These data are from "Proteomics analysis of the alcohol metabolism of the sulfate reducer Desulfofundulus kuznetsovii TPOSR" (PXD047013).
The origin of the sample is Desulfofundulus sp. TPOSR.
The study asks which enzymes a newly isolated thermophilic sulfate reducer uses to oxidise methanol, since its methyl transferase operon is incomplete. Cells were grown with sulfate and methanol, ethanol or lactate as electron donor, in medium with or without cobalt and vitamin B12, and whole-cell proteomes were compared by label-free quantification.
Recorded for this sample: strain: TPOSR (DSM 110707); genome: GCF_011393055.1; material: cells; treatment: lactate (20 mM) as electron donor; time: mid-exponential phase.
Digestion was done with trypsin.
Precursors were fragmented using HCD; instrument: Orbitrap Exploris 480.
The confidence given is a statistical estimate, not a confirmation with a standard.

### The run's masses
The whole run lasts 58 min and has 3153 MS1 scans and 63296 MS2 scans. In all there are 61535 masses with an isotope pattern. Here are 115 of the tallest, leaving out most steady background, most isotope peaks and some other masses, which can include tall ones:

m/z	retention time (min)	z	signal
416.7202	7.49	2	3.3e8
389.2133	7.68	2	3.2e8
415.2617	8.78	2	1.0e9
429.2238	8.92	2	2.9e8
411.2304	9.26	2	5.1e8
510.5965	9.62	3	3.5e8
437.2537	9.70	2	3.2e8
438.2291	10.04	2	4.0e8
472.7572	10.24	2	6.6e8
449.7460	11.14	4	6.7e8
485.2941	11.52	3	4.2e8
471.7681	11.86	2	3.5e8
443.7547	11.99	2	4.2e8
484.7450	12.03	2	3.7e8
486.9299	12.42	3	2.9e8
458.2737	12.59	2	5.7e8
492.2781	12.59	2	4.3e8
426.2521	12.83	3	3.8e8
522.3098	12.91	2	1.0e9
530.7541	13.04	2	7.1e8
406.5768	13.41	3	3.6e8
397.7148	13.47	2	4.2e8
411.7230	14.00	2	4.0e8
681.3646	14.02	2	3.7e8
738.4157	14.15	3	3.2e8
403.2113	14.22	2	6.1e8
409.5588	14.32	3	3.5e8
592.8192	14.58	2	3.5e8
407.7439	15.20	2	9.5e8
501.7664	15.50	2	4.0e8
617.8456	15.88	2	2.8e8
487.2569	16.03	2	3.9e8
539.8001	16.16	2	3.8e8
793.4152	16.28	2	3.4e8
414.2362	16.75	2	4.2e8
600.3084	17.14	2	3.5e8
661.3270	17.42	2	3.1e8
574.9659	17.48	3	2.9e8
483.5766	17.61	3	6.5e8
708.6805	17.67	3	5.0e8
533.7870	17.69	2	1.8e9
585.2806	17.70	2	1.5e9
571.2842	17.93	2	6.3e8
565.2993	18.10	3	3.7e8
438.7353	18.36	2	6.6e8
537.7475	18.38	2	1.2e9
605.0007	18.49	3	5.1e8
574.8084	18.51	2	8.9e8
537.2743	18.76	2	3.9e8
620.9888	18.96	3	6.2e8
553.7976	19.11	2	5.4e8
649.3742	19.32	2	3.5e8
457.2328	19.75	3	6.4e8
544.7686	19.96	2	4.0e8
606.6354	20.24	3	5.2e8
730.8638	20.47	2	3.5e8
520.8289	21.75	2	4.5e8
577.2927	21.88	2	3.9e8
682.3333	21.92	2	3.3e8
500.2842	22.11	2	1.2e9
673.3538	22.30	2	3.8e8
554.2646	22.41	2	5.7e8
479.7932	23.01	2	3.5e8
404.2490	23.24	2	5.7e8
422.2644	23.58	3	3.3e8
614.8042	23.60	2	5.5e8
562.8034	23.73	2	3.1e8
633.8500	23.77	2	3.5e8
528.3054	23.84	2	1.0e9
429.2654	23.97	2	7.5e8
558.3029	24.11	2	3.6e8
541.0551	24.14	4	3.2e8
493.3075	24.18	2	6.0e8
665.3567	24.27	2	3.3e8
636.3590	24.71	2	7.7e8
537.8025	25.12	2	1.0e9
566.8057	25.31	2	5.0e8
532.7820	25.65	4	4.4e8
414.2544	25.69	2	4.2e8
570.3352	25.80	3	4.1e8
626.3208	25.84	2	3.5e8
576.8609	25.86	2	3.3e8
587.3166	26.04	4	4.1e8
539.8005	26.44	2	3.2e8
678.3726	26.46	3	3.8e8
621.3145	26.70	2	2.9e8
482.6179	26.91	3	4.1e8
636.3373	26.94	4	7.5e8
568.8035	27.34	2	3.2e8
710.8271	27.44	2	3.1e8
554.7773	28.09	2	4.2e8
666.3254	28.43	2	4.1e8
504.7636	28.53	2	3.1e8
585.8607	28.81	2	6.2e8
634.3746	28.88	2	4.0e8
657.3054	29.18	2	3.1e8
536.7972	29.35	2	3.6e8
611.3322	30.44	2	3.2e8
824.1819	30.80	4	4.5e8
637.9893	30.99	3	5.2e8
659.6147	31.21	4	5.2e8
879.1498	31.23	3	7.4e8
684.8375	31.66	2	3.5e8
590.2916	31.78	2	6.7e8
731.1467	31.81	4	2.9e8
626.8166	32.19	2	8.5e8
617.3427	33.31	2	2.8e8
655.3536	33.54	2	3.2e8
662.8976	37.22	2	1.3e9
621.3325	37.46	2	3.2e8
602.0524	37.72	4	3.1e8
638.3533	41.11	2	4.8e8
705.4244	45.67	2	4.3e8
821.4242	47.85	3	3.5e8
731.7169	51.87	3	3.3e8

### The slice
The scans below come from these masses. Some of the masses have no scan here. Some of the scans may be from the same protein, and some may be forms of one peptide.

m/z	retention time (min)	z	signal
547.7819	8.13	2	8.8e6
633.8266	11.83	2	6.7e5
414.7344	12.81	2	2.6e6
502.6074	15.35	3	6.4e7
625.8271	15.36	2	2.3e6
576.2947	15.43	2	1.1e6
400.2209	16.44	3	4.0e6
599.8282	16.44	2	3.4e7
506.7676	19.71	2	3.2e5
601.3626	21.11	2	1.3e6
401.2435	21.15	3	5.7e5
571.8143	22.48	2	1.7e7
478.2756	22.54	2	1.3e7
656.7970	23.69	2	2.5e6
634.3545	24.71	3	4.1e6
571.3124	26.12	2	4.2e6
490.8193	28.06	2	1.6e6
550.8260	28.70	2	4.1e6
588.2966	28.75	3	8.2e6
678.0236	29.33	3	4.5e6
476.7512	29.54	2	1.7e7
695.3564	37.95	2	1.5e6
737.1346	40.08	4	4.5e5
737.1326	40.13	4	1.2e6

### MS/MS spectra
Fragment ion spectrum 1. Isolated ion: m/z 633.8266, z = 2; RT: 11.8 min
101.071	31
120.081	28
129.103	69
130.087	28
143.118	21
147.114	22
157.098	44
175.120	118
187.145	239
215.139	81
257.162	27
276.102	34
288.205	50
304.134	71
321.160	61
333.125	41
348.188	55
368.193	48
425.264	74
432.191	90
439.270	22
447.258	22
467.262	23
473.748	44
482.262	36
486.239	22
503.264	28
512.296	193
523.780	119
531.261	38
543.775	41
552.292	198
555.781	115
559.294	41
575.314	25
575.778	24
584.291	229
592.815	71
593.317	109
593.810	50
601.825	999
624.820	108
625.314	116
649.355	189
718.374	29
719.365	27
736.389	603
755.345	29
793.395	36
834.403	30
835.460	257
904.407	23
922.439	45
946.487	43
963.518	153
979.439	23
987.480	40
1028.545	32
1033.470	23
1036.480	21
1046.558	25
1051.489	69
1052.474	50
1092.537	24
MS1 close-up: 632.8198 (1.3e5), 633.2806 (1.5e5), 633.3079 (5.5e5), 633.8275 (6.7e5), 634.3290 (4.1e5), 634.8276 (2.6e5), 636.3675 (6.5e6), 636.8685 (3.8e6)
Plausible peptides:
* VGM[Oxidation]QVSHSHIR - high
Protein: Large ribosomal subunit protein bL28 (rpmB, A0A1M6KG55, Desulfofundulus thermosubterraneus)
Matched peaks: 175.120 y1, 288.205 y2, 425.264 y3, 512.296 y4, 649.355 y5, 736.389 y6, 835.460 y7, 963.518 y8, 482.262 y8^2, 555.781 y9^2, 584.291 y10^2, 157.098 b2, 304.134 b3, 432.191 b4, 531.261 b5, 979.439 b9, 1092.537 b10, 718.374 y6-H2O, 719.365 y6-NH3, 946.487 y8-NH3, 473.748 y8-NH3^2, 1046.558 y9-CH4SO, 523.780 y9-CH4SO^2, 552.292 y10-CH4SO^2, 575.778 y10-NH3^2, 368.193 b4-CH4SO, 467.262 b5-CH4SO, 129.103 a2, 503.264 a5, 601.825 p-CH4SO^2, 624.820 p-H2O^2, 625.314 p-NH3^2, 276.102 int M[Oxidation]Q, 333.125 int GM[Oxidation]Q, 101.071 Q immonium

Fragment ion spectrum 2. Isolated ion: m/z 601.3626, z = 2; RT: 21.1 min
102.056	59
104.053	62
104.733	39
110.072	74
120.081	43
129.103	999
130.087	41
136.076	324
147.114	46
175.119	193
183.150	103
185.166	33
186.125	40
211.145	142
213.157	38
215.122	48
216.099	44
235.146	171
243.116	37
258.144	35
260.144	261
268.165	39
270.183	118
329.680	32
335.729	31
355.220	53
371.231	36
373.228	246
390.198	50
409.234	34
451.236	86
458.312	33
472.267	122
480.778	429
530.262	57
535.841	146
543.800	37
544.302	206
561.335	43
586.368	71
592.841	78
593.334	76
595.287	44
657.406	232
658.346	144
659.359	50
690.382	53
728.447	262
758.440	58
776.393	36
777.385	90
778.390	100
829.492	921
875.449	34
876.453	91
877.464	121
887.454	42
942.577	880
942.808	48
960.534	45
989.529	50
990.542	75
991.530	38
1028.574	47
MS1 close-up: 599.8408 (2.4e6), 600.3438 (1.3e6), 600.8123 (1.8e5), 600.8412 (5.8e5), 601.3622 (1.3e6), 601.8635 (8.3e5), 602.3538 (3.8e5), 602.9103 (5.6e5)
Plausible peptides:
* MKITAAQALVR - high
Protein: Acetolactate synthase (SAMN02745219_01101, A0A1M6E5D1, Desulfofundulus thermosubterraneus)
Matched peaks: 175.119 y1, 458.312 y4, 586.368 y5, 657.406 y6, 728.447 y7, 829.492 y8, 942.577 y9, 535.841 y10^2, 260.144 b2, 373.228 b3, 243.116 b2-NH3, 355.220 b3-H2O, 592.841 p-NH3^2, 104.053 M immonium

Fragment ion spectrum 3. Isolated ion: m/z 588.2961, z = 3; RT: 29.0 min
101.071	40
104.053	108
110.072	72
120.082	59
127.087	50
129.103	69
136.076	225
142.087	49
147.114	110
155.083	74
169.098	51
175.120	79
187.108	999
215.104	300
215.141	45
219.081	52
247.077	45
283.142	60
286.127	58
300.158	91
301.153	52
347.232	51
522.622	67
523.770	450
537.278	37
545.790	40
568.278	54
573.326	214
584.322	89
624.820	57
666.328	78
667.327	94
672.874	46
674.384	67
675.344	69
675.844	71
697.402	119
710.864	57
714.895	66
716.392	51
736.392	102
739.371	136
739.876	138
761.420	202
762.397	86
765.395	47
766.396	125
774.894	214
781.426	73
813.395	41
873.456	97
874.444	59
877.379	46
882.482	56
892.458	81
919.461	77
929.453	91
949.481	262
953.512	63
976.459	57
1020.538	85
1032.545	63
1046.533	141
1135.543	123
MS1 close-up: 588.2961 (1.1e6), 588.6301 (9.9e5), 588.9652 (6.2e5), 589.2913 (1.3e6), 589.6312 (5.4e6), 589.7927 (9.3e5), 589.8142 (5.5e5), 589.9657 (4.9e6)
Plausible peptides:
* DVAGATIDFHYPETVK - high
Protein: Acetolactate synthase (SAMN02745219_01101, A0A1M6E5D1, Desulfofundulus thermosubterraneus)
Matched peaks: 147.114 y1, 347.232 y3, 573.326 y5, 736.392 y6, 873.456 y7, 1135.543 y9, 568.278 y9^2, 624.820 y10^2, 675.344 y11^2, 710.864 y12^2, 739.371 y13^2, 774.894 y14^2, 215.104 b2, 129.103 y1-H2O, 187.108 a2, 215.141 int TI, 301.153 int AGAT, 110.072 H immonium, 120.082 F immonium, 136.076 Y immonium, 675.844 y11^2+i, 739.876 y13^2+i

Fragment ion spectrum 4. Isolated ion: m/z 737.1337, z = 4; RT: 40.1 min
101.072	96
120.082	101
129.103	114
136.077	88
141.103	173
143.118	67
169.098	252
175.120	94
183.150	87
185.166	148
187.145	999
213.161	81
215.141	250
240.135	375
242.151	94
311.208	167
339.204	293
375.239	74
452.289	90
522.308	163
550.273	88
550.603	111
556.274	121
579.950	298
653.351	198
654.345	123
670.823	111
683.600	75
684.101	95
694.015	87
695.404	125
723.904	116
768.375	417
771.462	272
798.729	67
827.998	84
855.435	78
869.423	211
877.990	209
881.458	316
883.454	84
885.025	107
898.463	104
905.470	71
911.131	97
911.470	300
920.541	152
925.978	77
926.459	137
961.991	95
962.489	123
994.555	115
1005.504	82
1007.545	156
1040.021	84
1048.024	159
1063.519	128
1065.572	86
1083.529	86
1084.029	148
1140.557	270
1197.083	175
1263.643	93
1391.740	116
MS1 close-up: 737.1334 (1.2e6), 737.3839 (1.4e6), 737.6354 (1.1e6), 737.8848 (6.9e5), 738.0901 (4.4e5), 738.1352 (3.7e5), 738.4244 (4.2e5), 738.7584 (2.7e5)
Plausible peptides:
* TIPAAVINAGDGAHEHPTQALLDMFTVR - high
Protein: Aspartate carbamoyltransferase (pyrB, A0A1M6BSZ0, Desulfofundulus thermosubterraneus)
Matched peaks: 175.120 y1, 375.239 y3, 522.308 y4, 653.351 y5, 768.375 y6, 881.458 y7, 994.555 y8, 1065.572 y9, 1391.740 y12, 961.991 y17^2, 1048.024 y19^2, 1083.529 y20^2, 1140.557 y21^2, 1197.083 y22^2, 911.131 y26^3, 683.600 y26^4, 215.141 b2, 187.145 a2, 240.135 int PAA, 242.151 int AAV, 339.204 int PAAV, 452.289 int PAAVI, 101.072 Q immonium, 120.082 F immonium, 911.470 y26^3+i, 962.489 y17^2+i, 1084.029 y20^2+i

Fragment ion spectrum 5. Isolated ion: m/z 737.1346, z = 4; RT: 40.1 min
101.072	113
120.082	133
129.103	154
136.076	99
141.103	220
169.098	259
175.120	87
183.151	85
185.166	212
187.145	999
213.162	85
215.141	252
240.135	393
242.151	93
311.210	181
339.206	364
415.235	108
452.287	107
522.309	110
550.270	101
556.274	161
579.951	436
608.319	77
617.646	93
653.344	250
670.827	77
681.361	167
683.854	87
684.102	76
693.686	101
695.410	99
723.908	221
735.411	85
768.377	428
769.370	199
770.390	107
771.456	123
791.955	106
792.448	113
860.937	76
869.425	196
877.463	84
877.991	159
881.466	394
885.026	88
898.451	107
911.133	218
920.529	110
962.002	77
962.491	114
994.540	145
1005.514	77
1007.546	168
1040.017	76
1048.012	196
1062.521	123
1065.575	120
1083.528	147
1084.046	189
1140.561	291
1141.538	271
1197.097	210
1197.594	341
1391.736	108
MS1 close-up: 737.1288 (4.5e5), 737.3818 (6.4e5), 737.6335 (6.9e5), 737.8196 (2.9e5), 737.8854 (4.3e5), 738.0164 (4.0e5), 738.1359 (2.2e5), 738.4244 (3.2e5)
The same precursor as scan 4 and at about the same time. The peaks in common include scan 4's y9, y12, y17^2, y19^2, y20^2, y21^2, y22^2 and y26^3.
Plausible peptides:
* TIPAAVINAGDGAHEHPTQALLDMFTVR - fairly high
Protein: Aspartate carbamoyltransferase (pyrB, A0A1M6BSZ0, Desulfofundulus thermosubterraneus)
Matched peaks: 175.120 y1, 522.309 y4, 653.344 y5, 768.377 y6, 881.466 y7, 994.540 y8, 1065.575 y9, 1391.736 y12, 962.002 y17^2, 1048.012 y19^2, 1083.528 y20^2, 1140.561 y21^2, 1197.097 y22^2, 911.133 y26^3, 215.141 b2, 769.370 b16-NH3^2, 187.145 a2, 240.135 int PAA, 242.151 int AAV, 339.206 int PAAV, 452.287 int PAAVI, 101.072 Q immonium, 120.082 F immonium, 1197.594 y22^2+i

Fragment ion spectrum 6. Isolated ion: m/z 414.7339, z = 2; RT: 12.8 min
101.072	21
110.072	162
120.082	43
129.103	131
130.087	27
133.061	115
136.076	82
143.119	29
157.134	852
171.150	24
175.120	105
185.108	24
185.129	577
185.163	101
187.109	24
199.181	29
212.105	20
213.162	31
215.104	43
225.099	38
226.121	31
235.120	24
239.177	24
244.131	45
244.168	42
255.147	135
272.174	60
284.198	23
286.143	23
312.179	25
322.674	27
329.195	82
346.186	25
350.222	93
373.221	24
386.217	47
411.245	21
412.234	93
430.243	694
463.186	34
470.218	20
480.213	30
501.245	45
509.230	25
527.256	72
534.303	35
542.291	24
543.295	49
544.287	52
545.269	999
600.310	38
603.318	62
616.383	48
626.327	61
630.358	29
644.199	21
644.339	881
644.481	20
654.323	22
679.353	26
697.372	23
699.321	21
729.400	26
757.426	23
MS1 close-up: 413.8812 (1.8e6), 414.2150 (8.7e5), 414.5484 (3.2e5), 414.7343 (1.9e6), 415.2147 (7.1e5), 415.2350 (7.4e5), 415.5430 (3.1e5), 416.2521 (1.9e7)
Plausible peptides:
* ALVN[Deamidated]GTPR - high
Protein: Large ribosomal subunit protein bL28 (rpmB, A0A1M6KG55, Desulfofundulus thermosubterraneus)
Matched peaks: 175.120 y1, 272.174 y2, 373.221 y3, 430.243 y4, 545.269 y5, 644.339 y6, 322.674 y6^2, 757.426 y7, 185.129 b2, 284.198 b3, 255.147 y2-NH3, 412.234 y4-H2O, 527.256 y5-H2O, 626.327 y6-H2O, 157.134 a2, 187.109 int VN[Deamidated]-CO, 213.162 int LV, 215.104 int VN[Deamidated]

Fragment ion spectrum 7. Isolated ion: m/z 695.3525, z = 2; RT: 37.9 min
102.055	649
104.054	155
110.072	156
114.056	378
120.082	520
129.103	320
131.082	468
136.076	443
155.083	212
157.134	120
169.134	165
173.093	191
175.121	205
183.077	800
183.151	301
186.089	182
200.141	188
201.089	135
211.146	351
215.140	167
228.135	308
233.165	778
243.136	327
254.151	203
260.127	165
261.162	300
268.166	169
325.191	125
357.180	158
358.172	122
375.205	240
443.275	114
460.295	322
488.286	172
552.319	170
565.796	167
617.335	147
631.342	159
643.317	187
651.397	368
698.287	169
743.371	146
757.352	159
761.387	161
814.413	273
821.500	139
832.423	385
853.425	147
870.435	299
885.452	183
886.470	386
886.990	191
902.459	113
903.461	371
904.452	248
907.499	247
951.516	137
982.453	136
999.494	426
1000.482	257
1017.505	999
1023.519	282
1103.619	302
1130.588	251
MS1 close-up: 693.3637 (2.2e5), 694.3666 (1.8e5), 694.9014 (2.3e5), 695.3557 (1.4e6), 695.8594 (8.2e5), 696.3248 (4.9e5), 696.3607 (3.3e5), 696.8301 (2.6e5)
Plausible peptides: no reliable match

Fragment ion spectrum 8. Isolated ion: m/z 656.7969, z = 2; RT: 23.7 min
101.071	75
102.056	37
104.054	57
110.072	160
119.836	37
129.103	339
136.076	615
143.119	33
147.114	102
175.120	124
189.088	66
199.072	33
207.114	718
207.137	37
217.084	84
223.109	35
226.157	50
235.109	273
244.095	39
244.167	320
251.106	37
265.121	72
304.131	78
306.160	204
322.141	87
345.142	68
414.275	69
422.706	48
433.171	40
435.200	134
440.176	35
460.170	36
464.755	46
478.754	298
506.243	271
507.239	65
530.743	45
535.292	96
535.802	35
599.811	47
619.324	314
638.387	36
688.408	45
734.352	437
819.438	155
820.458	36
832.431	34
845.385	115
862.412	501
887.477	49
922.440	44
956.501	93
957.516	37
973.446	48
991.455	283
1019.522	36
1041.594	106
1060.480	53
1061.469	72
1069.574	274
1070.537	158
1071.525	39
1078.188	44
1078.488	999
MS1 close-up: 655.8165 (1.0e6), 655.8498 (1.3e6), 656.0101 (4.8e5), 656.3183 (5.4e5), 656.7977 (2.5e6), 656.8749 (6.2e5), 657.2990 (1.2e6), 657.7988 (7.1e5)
Plausible peptides:
* AYSEQDLAEMR - high
Protein: Predicted nucleotidyltransferase (SAMN02745219_02082, A0A1M6HQJ9, Desulfofundulus thermosubterraneus)
Matched peaks: 175.120 y1, 306.160 y2, 435.200 y3, 506.243 y4, 619.324 y5, 734.352 y6, 862.412 y7, 991.455 y8, 1078.488 y9, 235.109 b2, 322.141 b3, 845.385 y7-NH3, 422.706 y7-H2O^2, 973.446 y8-H2O, 1060.480 y9-H2O, 1061.469 y9-NH3, 530.743 y9-H2O^2, 304.131 b3-H2O, 433.171 b4-H2O, 207.114 a2, 189.088 int SE-CO, 199.072 int SE-H2O, 217.084 int SE, 244.095 int QD, 345.142 int SEQ, 460.170 int SEQD, 101.071 Q immonium, 102.056 E immonium, 104.054 M immonium, 136.076 Y immonium

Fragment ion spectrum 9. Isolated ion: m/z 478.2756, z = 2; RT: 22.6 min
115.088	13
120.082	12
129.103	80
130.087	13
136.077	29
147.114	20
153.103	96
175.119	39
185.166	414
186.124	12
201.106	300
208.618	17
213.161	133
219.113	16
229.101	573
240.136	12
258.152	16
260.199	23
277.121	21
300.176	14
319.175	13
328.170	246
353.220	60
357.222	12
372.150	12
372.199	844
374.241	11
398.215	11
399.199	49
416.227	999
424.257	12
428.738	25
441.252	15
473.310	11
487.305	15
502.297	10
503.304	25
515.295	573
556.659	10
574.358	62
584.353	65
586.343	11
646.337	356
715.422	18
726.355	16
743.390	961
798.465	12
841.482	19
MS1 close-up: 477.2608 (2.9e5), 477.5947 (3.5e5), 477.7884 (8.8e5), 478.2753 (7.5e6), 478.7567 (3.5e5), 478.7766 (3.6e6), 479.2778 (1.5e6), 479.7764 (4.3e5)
Plausible peptides:
* VLPMVPSGR - high
Protein: Acetolactate synthase (SAMN02745219_01101, A0A1M6E5D1, Desulfofundulus thermosubterraneus)
Matched peaks: 175.119 y1, 319.175 y3, 416.227 y4, 208.618 y4^2, 515.295 y5, 258.152 y5^2, 646.337 y6, 743.390 y7, 372.199 y7^2, 428.738 y8^2, 213.161 b2, 441.252 b4, 398.215 y4-H2O, 399.199 y4-NH3, 726.355 y7-NH3, 185.166 a2, 201.106 int PM-CO, 229.101 int PM, 328.170 int PMV

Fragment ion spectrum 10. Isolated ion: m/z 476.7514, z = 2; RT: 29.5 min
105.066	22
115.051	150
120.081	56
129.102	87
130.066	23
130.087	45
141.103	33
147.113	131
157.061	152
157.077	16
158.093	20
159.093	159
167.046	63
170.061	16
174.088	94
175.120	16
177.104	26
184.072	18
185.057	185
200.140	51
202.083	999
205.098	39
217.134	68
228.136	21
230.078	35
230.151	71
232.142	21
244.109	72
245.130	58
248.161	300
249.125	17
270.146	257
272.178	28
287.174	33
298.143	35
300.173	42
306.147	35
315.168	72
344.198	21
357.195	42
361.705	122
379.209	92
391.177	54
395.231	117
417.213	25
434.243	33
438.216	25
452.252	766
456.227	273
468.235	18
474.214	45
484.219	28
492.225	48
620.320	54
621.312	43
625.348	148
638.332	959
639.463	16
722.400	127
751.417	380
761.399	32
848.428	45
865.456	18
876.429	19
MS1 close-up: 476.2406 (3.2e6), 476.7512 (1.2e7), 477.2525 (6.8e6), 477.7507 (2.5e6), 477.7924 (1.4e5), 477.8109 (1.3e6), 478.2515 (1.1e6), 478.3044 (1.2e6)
Plausible peptides:
* SNIWGFTK - high
Protein: Aspartate carbamoyltransferase (pyrB, A0A1M6BSZ0, Desulfofundulus thermosubterraneus)
Matched peaks: 147.113 y1, 248.161 y2, 395.231 y3, 452.252 y4, 638.332 y5, 751.417 y6, 865.456 y7, 202.083 b2, 315.168 b3, 129.102 y1-H2O, 130.087 y1-NH3, 230.151 y2-H2O, 434.243 y4-H2O, 620.320 y5-H2O, 848.428 y7-NH3, 184.072 b2-H2O, 185.057 b2-NH3, 298.143 b3-NH3, 484.219 b4-NH3, 174.088 a2, 287.174 a3, 468.235 p-NH3^2, 177.104 int GF-CO, 200.140 int NI-CO, 205.098 int GF, 228.136 int NI, 244.109 int WG, 249.125 int FT, 272.178 int IW-CO, 300.173 int IW, 306.147 int GFT, 357.195 int IWG, 391.177 int WGF, 492.225 int WGFT, 120.081 F immonium, 159.093 W immonium
Likely interfering peptide: GGDPFVFGR (2+, m/z 476.24): 115.051 b2, 175.120 y1, 230.078 b3, 232.142 y2, 379.209 y3, 625.348 y5, 722.400 y6

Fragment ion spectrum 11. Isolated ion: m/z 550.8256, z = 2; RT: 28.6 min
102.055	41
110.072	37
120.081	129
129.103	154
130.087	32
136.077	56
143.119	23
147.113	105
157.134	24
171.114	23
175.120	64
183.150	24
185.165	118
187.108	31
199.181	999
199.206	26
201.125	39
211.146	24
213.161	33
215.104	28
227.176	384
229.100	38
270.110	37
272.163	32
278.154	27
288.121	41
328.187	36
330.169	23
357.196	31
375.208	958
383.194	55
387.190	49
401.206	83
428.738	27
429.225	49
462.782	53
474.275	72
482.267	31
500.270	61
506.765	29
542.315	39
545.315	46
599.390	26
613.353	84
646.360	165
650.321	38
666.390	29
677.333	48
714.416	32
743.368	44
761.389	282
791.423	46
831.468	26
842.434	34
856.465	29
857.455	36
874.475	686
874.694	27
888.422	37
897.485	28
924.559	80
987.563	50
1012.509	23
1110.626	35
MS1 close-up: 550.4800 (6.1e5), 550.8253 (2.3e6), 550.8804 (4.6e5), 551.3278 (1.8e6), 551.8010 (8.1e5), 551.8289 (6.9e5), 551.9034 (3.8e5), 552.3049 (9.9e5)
Plausible peptides:
* LILDTAVPMK - high
Protein: Aspartate carbamoyltransferase (pyrB, A0A1M6BSZ0, Desulfofundulus thermosubterraneus)
Matched peaks: 147.113 y1, 278.154 y2, 375.208 y3, 474.275 y4, 545.315 y5, 646.360 y6, 761.389 y7, 874.475 y8, 987.563 y9, 227.176 b2, 129.103 y1-H2O, 130.087 y1-NH3, 357.196 y3-H2O, 856.465 y8-H2O, 857.455 y8-NH3, 428.738 y8-H2O^2, 429.225 y8-NH3^2, 199.181 a2, 542.315 p-NH3^2, 143.119 int AV-CO, 171.114 int AV, 229.100 int PM, 270.110 int DTA-H2O, 272.163 int TAV, 288.121 int DTA, 330.169 int LDT, 387.190 int DTAV, 401.206 int LDTA
Likely interfering peptide: LVDVLGEPIDGKGPIK (3+, m/z 550.66): 213.161 b2, 328.187 b3, 599.390 y6, 714.416 y7, 924.559 y9, 1110.626 y11

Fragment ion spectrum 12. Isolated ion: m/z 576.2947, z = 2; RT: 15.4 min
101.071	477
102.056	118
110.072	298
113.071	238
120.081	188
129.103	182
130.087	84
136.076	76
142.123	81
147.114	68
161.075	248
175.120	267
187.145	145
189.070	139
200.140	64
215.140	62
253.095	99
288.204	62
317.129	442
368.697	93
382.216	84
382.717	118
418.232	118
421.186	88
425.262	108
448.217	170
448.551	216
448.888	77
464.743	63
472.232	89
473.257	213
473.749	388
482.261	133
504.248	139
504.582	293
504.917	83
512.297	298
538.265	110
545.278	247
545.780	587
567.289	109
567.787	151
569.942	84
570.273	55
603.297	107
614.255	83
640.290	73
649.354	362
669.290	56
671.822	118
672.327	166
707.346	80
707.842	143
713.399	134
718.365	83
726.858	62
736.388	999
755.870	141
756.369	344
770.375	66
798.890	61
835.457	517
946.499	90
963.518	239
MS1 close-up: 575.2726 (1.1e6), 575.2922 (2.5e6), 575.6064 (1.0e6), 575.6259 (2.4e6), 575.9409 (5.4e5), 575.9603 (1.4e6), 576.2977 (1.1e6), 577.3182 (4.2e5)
Against scan 1, the neutral mass is about 115.06 Da lighter. The peaks in common include that scan's y2, y3, y4, y5, y6, y7, y8 and y8^2. Shifted by that mass: scan 1's b3 to 189.070 (b2 here), b4 to 317.129 (b3 here).
Plausible peptides:
* GMQVSHSHIR - high
Protein: Large ribosomal subunit protein bL28 (rpmB, A0A1M6KG55, Desulfofundulus thermosubterraneus)
Matched peaks: 175.120 y1, 288.204 y2, 425.262 y3, 512.297 y4, 649.354 y5, 736.388 y6, 368.697 y6^2, 835.457 y7, 418.232 y7^2, 963.518 y8, 482.261 y8^2, 189.070 b2, 317.129 b3, 640.290 b6, 473.257 y8-H2O^2, 473.749 y8-NH3^2, 161.075 a2, 567.289 p-H2O^2, 101.071 Q immonium, 110.072 H immonium, 567.787 p-H2O^2+i

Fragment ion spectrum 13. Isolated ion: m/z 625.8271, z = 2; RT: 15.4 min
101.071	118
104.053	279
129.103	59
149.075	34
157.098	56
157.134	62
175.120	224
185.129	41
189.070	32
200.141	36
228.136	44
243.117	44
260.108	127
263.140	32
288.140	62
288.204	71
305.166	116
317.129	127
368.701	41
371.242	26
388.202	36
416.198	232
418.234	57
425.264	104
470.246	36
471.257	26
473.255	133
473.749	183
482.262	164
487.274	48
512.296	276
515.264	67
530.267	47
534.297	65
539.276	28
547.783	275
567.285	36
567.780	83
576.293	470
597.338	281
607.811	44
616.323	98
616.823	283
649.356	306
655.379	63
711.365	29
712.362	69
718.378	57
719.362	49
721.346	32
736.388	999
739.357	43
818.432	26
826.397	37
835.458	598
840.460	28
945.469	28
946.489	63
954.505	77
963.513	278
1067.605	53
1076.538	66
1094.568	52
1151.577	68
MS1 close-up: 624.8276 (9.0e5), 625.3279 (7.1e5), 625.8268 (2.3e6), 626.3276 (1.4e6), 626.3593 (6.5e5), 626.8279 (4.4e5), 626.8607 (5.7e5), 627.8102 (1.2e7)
Compared with scan 1, this peptide measures about 16.00 Da lighter. Shared peaks include that scan's y2, y3, y4, y5, y6, y7, y8 and y8^2. Moved by the same mass, divided by the ion's charge: scan 1's b3 to 288.140, b4 to 416.198, b5 to 515.264, b10 to 1076.538, y9^2 to 547.783.
Plausible peptides:
* VGMQVSHSHIR - high
Protein: Large ribosomal subunit protein bL28 (rpmB, A0A1M6KG55, Desulfofundulus thermosubterraneus)
Matched peaks: 175.120 y1, 288.204 y2, 425.264 y3, 512.296 y4, 649.356 y5, 736.388 y6, 368.701 y6^2, 835.458 y7, 418.234 y7^2, 963.513 y8, 482.262 y8^2, 1094.568 y9, 547.783 y9^2, 1151.577 y10, 576.293 y10^2, 157.098 b2, 288.140 b3, 416.198 b4, 515.264 b5, 739.357 b7, 826.397 b8, 1076.538 b10, 718.378 y6-H2O, 719.362 y6-NH3, 818.432 y7-NH3, 946.489 y8-NH3, 473.255 y8-H2O^2, 473.749 y8-NH3^2, 567.285 y10-H2O^2, 567.780 y10-NH3^2, 721.346 b7-H2O, 129.103 a2, 388.202 a4, 487.274 a5, 711.365 a7, 616.823 p-H2O^2, 189.070 int GM, 200.141 int QV-CO, 228.136 int QV, 260.108 int MQ, 317.129 int GMQ, 101.071 Q immonium, 104.053 M immonium

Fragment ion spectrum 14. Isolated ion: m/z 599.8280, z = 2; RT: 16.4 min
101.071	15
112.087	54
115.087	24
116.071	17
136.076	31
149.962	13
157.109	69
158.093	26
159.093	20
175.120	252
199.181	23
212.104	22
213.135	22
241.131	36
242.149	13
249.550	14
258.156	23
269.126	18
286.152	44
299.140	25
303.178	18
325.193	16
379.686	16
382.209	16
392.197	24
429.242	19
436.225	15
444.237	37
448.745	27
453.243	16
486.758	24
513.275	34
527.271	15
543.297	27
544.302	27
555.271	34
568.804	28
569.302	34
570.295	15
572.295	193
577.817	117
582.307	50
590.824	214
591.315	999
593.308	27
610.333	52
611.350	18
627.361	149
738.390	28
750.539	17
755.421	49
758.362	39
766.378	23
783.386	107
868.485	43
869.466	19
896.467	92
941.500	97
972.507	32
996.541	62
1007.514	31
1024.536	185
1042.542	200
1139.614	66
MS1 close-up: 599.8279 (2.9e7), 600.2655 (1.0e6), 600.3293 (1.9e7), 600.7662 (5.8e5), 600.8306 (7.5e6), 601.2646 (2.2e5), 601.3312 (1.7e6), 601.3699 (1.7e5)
Plausible peptides:
* RTWQPNLQR - high
Protein: Large ribosomal subunit protein bL28 (rpmB, A0A1M6KG55, Desulfofundulus thermosubterraneus)
Matched peaks: 175.120 y1, 303.178 y2, 627.361 y5, 755.421 y6, 941.500 y7, 1042.542 y8, 258.156 b2, 444.237 b3, 572.295 b4, 783.386 b6, 392.197 b6^2, 896.467 b7, 448.745 b7^2, 1024.536 b8, 157.109 y1-H2O, 158.093 y1-NH3, 286.152 y2-NH3, 513.275 y4-NH3, 610.333 y5-NH3, 738.390 y6-NH3, 241.131 b2-NH3, 555.271 b4-NH3, 766.378 b6-NH3, 1007.514 b8-NH3, 544.302 a4, 868.485 a7, 996.541 a8, 590.824 p-H2O^2, 591.315 p-NH3^2, 212.104 int PN, 242.149 int LQ, 453.243 int QPNL, 101.071 Q immonium, 112.087 R-NH3 immonium, 159.093 W immonium

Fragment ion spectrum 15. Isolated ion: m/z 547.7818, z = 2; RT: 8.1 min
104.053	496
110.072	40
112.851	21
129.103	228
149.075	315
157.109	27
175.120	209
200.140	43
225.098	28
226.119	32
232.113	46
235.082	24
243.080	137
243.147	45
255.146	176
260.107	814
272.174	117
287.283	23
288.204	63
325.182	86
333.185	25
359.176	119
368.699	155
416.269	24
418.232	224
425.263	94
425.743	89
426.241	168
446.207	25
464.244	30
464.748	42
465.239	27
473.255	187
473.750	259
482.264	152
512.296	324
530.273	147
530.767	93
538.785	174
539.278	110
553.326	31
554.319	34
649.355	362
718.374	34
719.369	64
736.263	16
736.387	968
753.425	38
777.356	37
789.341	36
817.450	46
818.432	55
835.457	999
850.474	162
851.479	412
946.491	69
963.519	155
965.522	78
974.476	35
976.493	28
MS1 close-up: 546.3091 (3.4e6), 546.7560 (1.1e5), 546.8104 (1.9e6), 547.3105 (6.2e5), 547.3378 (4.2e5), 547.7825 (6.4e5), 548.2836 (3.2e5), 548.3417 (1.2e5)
Compared with scan 12, the neutral mass is about 57.03 Da lighter. Recurring here: scan 12's y4, y5, y6, y6^2, y7, y7^2, y8 and y8^2. Moved by the same mass: scan 12's b3 to 260.107 (b2 here).
Plausible peptides:
* MQVSHSHIR - high
Protein: Large ribosomal subunit protein bL28 (rpmB, A0A1M6KG55, Desulfofundulus thermosubterraneus)
Matched peaks: 175.120 y1, 288.204 y2, 425.263 y3, 512.296 y4, 649.355 y5, 325.182 y5^2, 736.387 y6, 368.699 y6^2, 835.457 y7, 418.232 y7^2, 963.519 y8, 482.264 y8^2, 260.107 b2, 359.176 b3, 446.207 b4, 157.109 y1-H2O, 718.374 y6-H2O, 817.450 y7-H2O, 818.432 y7-NH3, 946.491 y8-NH3, 473.255 y8-H2O^2, 473.750 y8-NH3^2, 243.080 b2-NH3, 232.113 a2, 225.098 int SH, 104.053 M immonium, 110.072 H immonium

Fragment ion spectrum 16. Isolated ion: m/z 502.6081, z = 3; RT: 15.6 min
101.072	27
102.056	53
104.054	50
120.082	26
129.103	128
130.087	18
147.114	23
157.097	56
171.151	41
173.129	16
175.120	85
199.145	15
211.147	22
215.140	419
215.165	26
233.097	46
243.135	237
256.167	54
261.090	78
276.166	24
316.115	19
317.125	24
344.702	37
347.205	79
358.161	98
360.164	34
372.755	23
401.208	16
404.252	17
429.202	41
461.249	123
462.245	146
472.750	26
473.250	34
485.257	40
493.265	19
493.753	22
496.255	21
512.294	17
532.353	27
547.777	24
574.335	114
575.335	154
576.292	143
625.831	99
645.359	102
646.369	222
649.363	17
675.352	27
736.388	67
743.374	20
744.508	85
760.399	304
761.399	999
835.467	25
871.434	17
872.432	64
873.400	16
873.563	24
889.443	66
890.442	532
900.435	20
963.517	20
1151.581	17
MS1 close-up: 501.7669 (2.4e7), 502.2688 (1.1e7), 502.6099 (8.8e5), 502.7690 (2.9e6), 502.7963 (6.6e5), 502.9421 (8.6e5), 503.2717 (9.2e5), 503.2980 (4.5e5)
Relative to scan 13, the neutral mass is about 255.16 Da heavier. Recurring here: that scan's y4, y5, y6, y7, y8, y9^2, y10 and y10^2.
Plausible peptides:
* GVVVGMQVSHSHIR - high
Protein: Large ribosomal subunit protein bL28 (rpmB, A0A1M6KG55, Desulfofundulus thermosubterraneus)
Matched peaks: 175.120 y1, 512.294 y4, 649.363 y5, 736.388 y6, 835.467 y7, 963.517 y8, 547.777 y9^2, 1151.581 y10, 576.292 y10^2, 625.831 y11^2, 675.352 y12^2, 157.097 b2, 256.167 b3, 473.250 y8-H2O^2, 129.103 a2, 101.072 Q immonium, 104.054 M immonium
Likely interfering peptide: IEDALNATR (2+, m/z 501.77): 243.135 b2, 276.166 y2, 347.205 y3, 358.161 b3, 429.202 b4, 461.249 y4, 574.335 y5, 760.399 y7, 889.443 y8

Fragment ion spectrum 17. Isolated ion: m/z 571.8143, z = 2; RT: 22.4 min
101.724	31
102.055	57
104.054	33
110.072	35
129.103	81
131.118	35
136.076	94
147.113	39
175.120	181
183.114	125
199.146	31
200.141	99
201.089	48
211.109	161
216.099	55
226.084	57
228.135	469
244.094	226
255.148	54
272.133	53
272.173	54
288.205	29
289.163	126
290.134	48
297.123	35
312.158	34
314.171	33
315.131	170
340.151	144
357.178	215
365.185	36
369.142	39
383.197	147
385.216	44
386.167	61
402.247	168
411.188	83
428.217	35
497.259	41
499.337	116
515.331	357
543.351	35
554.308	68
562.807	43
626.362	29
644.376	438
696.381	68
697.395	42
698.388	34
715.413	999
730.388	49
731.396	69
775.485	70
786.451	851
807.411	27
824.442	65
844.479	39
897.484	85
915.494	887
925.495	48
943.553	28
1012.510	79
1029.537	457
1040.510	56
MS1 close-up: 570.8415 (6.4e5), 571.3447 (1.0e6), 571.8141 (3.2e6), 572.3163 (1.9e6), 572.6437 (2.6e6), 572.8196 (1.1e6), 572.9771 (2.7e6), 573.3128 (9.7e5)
Plausible peptides:
* INEAAELINR - high
Protein: Acetolactate synthase (SAMN02745219_01101, A0A1M6E5D1, Desulfofundulus thermosubterraneus)
Matched peaks: 175.120 y1, 289.163 y2, 402.247 y3, 515.331 y4, 644.376 y5, 715.413 y6, 786.451 y7, 915.494 y8, 1029.537 y9, 228.135 b2, 357.178 b3, 428.217 b4, 272.133 y2-NH3, 626.362 y5-H2O, 697.395 y6-H2O, 698.388 y6-NH3, 897.484 y8-H2O, 1012.510 y9-NH3, 211.109 b2-NH3, 340.151 b3-NH3, 411.188 b4-NH3, 200.141 a2, 562.807 p-H2O^2, 201.089 int EA, 216.099 int NE-CO, 226.084 int NE-H2O, 244.094 int NE, 297.123 int NEA-H2O, 314.171 int AEL, 315.131 int NEA, 386.167 int NEAA, 102.055 E immonium

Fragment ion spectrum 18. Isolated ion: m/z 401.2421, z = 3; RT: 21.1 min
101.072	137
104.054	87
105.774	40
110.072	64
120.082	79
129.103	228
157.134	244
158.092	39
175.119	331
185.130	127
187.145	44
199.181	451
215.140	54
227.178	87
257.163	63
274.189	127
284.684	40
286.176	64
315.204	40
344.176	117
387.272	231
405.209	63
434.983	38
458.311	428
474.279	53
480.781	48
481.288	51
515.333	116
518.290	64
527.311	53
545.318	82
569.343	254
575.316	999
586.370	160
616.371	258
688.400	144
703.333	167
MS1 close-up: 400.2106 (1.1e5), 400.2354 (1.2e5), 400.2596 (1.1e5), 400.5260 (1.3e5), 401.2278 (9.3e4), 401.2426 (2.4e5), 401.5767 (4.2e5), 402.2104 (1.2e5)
Same neutral mass as scan 2, in a different charge state and at about the same time. The peaks in common include that scan's y1, y4 and y5.
Plausible peptides:
* MKITAAQALVR - high
Protein: Acetolactate synthase (SAMN02745219_01101, A0A1M6E5D1, Desulfofundulus thermosubterraneus)
Matched peaks: 175.119 y1, 274.189 y2, 387.272 y3, 458.311 y4, 586.370 y5, 474.279 b4, 545.318 b5, 158.092 y1-NH3, 257.163 y2-NH3, 569.343 y5-NH3, 527.311 b5-H2O, 286.176 int ITA, 101.072 Q immonium, 104.054 M immonium

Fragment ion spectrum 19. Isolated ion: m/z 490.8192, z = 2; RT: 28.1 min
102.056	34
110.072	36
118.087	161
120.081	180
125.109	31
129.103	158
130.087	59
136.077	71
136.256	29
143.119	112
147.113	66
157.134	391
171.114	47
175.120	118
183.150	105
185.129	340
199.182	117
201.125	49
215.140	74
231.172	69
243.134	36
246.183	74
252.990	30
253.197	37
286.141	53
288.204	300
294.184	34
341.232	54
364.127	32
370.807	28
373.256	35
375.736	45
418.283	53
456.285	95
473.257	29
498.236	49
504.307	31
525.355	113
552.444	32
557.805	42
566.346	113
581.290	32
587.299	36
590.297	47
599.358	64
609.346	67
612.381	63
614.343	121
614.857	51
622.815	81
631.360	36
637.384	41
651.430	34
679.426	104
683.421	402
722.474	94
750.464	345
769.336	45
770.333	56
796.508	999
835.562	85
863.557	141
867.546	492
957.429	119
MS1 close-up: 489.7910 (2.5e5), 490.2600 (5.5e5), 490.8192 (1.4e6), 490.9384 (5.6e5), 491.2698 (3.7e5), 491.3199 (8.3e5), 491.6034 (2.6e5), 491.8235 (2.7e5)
Plausible peptides:
* LALARPGALV - high
Protein: Aspartate carbamoyltransferase (pyrB, A0A1M6BSZ0, Desulfofundulus thermosubterraneus)
Matched peaks: 118.087 y1, 231.172 y2, 456.285 y5, 612.381 y6, 683.421 y7, 796.508 y8, 867.546 y9, 185.129 b2, 525.355 b5, 679.426 b7, 750.464 b8, 375.736 b8^2, 863.557 b9, 157.134 a2, 651.430 a7, 722.474 a8, 341.232 int LAR

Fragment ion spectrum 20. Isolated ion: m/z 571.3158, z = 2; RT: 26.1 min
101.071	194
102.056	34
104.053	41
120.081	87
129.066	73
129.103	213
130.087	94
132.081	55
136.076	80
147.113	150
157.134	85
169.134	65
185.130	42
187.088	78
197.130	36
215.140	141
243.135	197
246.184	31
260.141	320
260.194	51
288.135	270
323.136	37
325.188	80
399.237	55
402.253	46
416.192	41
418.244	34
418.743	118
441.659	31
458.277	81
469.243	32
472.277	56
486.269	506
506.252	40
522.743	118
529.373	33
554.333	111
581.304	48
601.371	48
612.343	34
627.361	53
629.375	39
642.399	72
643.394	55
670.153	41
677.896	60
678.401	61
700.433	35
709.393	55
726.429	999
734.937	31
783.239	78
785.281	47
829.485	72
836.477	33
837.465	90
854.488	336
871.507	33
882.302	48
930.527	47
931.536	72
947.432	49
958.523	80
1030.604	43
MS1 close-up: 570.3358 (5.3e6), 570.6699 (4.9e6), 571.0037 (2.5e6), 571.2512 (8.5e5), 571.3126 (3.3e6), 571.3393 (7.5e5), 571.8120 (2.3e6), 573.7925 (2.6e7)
Plausible peptides:
* TWQPNLQRV - fairly high
Protein: Large ribosomal subunit protein bL28 (rpmB, A0A1M6KG55, Desulfofundulus thermosubterraneus)
Matched peaks: 629.375 y5, 726.429 y6, 854.488 y7, 288.135 b2, 416.192 b3, 612.343 y5-NH3, 837.465 y7-NH3, 260.141 a2, 325.188 int PNL, 101.071 Q immonium

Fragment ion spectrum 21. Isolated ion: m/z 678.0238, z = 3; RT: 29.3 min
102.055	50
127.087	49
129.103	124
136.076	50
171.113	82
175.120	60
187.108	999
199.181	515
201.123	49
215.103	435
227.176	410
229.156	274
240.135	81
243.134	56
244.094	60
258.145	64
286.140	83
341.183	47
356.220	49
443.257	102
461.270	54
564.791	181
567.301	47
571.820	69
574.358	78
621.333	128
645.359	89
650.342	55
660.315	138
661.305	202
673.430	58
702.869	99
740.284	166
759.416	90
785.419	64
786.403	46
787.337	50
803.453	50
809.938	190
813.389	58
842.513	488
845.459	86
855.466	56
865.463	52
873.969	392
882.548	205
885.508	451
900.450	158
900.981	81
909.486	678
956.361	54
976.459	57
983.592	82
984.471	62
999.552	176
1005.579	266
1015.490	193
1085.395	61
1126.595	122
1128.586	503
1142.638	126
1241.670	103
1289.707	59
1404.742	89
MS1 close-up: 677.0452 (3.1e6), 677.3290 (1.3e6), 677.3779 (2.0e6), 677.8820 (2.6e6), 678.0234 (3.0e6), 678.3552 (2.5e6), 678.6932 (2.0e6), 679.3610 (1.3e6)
Relative to scan 3, this peptide measures about 269.18 Da heavier. Recurring here: that scan's b2. Moved by the same mass, divided by the ion's charge: scan 3's y5 to 842.513 (y7 here), y6 to 1005.579 (y8 here), y7 to 1142.638 (y9 here), y9 to 1404.742 (y11 here), y9^2 to 702.869 (y11^2 here).
Plausible peptides:
* DVAGATIDFHYPETVKLR - high
Protein: Acetolactate synthase (SAMN02745219_01101, A0A1M6E5D1, Desulfofundulus thermosubterraneus)
Matched peaks: 175.120 y1, 842.513 y7, 1005.579 y8, 1142.638 y9, 571.820 y9^2, 1289.707 y10, 645.359 y10^2, 1404.742 y11, 702.869 y11^2, 759.416 y12^2, 809.938 y13^2, 845.459 y14^2, 873.969 y15^2, 909.486 y16^2, 215.103 b2, 286.140 b3, 865.463 y15-NH3^2, 900.981 y16-NH3^2, 187.108 a2, 258.145 a3, 171.113 int VA, 201.123 int TV, 102.055 E immonium, 136.076 Y immonium

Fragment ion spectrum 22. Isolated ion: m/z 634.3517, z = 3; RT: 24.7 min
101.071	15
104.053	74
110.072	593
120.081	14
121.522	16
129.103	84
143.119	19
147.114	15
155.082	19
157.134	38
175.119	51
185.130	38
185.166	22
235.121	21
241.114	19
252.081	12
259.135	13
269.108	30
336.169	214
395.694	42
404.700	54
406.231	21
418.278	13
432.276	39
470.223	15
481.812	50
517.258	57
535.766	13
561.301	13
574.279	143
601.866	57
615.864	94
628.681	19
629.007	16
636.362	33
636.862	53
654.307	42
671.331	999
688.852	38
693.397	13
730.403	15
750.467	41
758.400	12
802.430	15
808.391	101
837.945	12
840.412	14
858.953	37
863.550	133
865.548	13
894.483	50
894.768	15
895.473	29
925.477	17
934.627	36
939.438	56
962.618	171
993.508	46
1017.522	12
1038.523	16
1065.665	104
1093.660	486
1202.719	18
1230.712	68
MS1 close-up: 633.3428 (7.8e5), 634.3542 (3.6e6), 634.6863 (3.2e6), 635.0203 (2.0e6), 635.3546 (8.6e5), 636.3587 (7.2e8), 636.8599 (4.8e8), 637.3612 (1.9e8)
Against scan 19, this peptide measures about 920.41 Da heavier. Shared peaks include scan 19's b2, b8 and b9.
Plausible peptides:
* LALARPGALVMHPGPMNR - high
Protein: Aspartate carbamoyltransferase (pyrB, A0A1M6BSZ0, Desulfofundulus thermosubterraneus)
Matched peaks: 175.119 y1, 517.258 y4, 259.135 y4^2, 574.279 y5, 671.331 y6, 336.169 y6^2, 808.391 y7, 404.700 y7^2, 939.438 y8, 470.223 y8^2, 688.852 y13^2, 802.430 y15^2, 894.483 y17^2, 185.130 b2, 750.467 b8, 863.550 b9, 432.276 b9^2, 962.618 b10, 481.812 b10^2, 1093.660 b11, 1230.712 b12, 615.864 b12^2, 654.307 y6-NH3, 157.134 a2, 934.627 a10, 1065.665 a11, 1202.719 a12, 628.681 p-NH3^3, 155.082 int PG, 235.121 int HP, 241.114 int MH-CO, 269.108 int MH, 104.053 M immonium, 110.072 H immonium

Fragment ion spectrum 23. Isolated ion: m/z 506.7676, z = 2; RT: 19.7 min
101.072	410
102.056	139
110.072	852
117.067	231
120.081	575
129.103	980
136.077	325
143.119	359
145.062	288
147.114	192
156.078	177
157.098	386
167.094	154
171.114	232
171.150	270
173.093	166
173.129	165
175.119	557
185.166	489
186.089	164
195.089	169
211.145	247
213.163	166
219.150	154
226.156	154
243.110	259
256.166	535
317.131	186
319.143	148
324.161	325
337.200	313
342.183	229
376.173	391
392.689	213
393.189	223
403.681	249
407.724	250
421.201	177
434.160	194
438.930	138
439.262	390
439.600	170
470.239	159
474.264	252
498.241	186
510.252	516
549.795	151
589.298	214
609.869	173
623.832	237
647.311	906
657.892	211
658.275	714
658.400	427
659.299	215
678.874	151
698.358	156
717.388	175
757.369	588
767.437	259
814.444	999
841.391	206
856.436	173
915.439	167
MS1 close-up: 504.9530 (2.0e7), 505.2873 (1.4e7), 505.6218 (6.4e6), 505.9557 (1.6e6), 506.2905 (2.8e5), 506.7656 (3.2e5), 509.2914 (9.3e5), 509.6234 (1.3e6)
Compared with scan 16, this peptide measures about 493.28 Da lighter. The peaks in common include scan 16's b2 and b3. Moved by the same mass: that scan's y5 to 156.078 (y1 here), y6 to 243.110 (y2 here), y7 to 342.183 (y3 here), y8 to 470.239 (y4 here).
Plausible peptides:
* GVVVGMQVSH - high
Protein: Large ribosomal subunit protein bL28 (rpmB, A0A1M6KG55, Desulfofundulus thermosubterraneus)
Matched peaks: 156.078 y1, 243.110 y2, 342.183 y3, 470.239 y4, 757.369 y7, 856.436 y8, 157.098 b2, 256.166 b3, 129.103 a2, 317.131 int GMQ, 101.072 Q immonium, 110.072 H immonium

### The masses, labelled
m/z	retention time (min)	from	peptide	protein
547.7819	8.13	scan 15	MQVSHSHIR	rpmB
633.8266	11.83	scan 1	VGM[Oxidation]QVSHSHIR	rpmB
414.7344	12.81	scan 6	ALVN[Deamidated]GTPR	rpmB
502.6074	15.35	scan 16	GVVVGMQVSHSHIR	rpmB
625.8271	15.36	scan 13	VGMQVSHSHIR	rpmB
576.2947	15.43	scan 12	GMQVSHSHIR	rpmB
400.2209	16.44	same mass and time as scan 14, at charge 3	RTWQPNLQR	rpmB
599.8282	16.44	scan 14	RTWQPNLQR	rpmB
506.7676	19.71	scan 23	GVVVGMQVSH	rpmB
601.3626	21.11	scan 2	MKITAAQALVR	Acetolactate synthase (A0A1M6E5D1)
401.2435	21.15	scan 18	MKITAAQALVR	Acetolactate synthase (A0A1M6E5D1)
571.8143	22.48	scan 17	INEAAELINR	Acetolactate synthase (A0A1M6E5D1)
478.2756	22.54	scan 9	VLPMVPSGR	Acetolactate synthase (A0A1M6E5D1)
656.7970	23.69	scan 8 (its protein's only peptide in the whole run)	AYSEQDLAEMR	Predicted nucleotidyltransferase (A0A1M6HQJ9) (rests on one peptide)
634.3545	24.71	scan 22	LALARPGALVMHPGPMNR	pyrB
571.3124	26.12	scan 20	TWQPNLQRV	rpmB
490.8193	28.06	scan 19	LALARPGALV	pyrB
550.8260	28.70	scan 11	LILDTAVPMK	pyrB
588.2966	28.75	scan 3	DVAGATIDFHYPETVK	Acetolactate synthase (A0A1M6E5D1)
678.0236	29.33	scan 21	DVAGATIDFHYPETVKLR	Acetolactate synthase (A0A1M6E5D1)
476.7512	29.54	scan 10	SNIWGFTK	pyrB
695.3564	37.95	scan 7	not assigned	-
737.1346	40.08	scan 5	TIPAAVINAGDGAHEHPTQALLDMFTVR	pyrB
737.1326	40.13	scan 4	TIPAAVINAGDGAHEHPTQALLDMFTVR	pyrB

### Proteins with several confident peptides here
- Scans 1, 6, 12, 13, 14, 15, 16, 20 and 23: 8 peptides of Large ribosomal subunit protein bL28 (rpmB, A0A1M6KG55, Desulfofundulus thermosubterraneus). These scans cover residues 11-24, 27-36 and 38-45 of its 63 residues.
- Scans 2, 3, 9, 17, 18 and 21: 5 peptides of Acetolactate synthase (SAMN02745219_01101, A0A1M6E5D1, Desulfofundulus thermosubterraneus). These scans cover residues 1-11, 162-179, 192-201 and 538-546 of its 554 residues.
- Scans 4, 5, 10, 11, 19 and 22: 5 peptides of Aspartate carbamoyltransferase (pyrB, A0A1M6BSZ0, Desulfofundulus thermosubterraneus). These scans cover residues 22-31, 122-149, 174-181 and 252-269 of its 311 residues.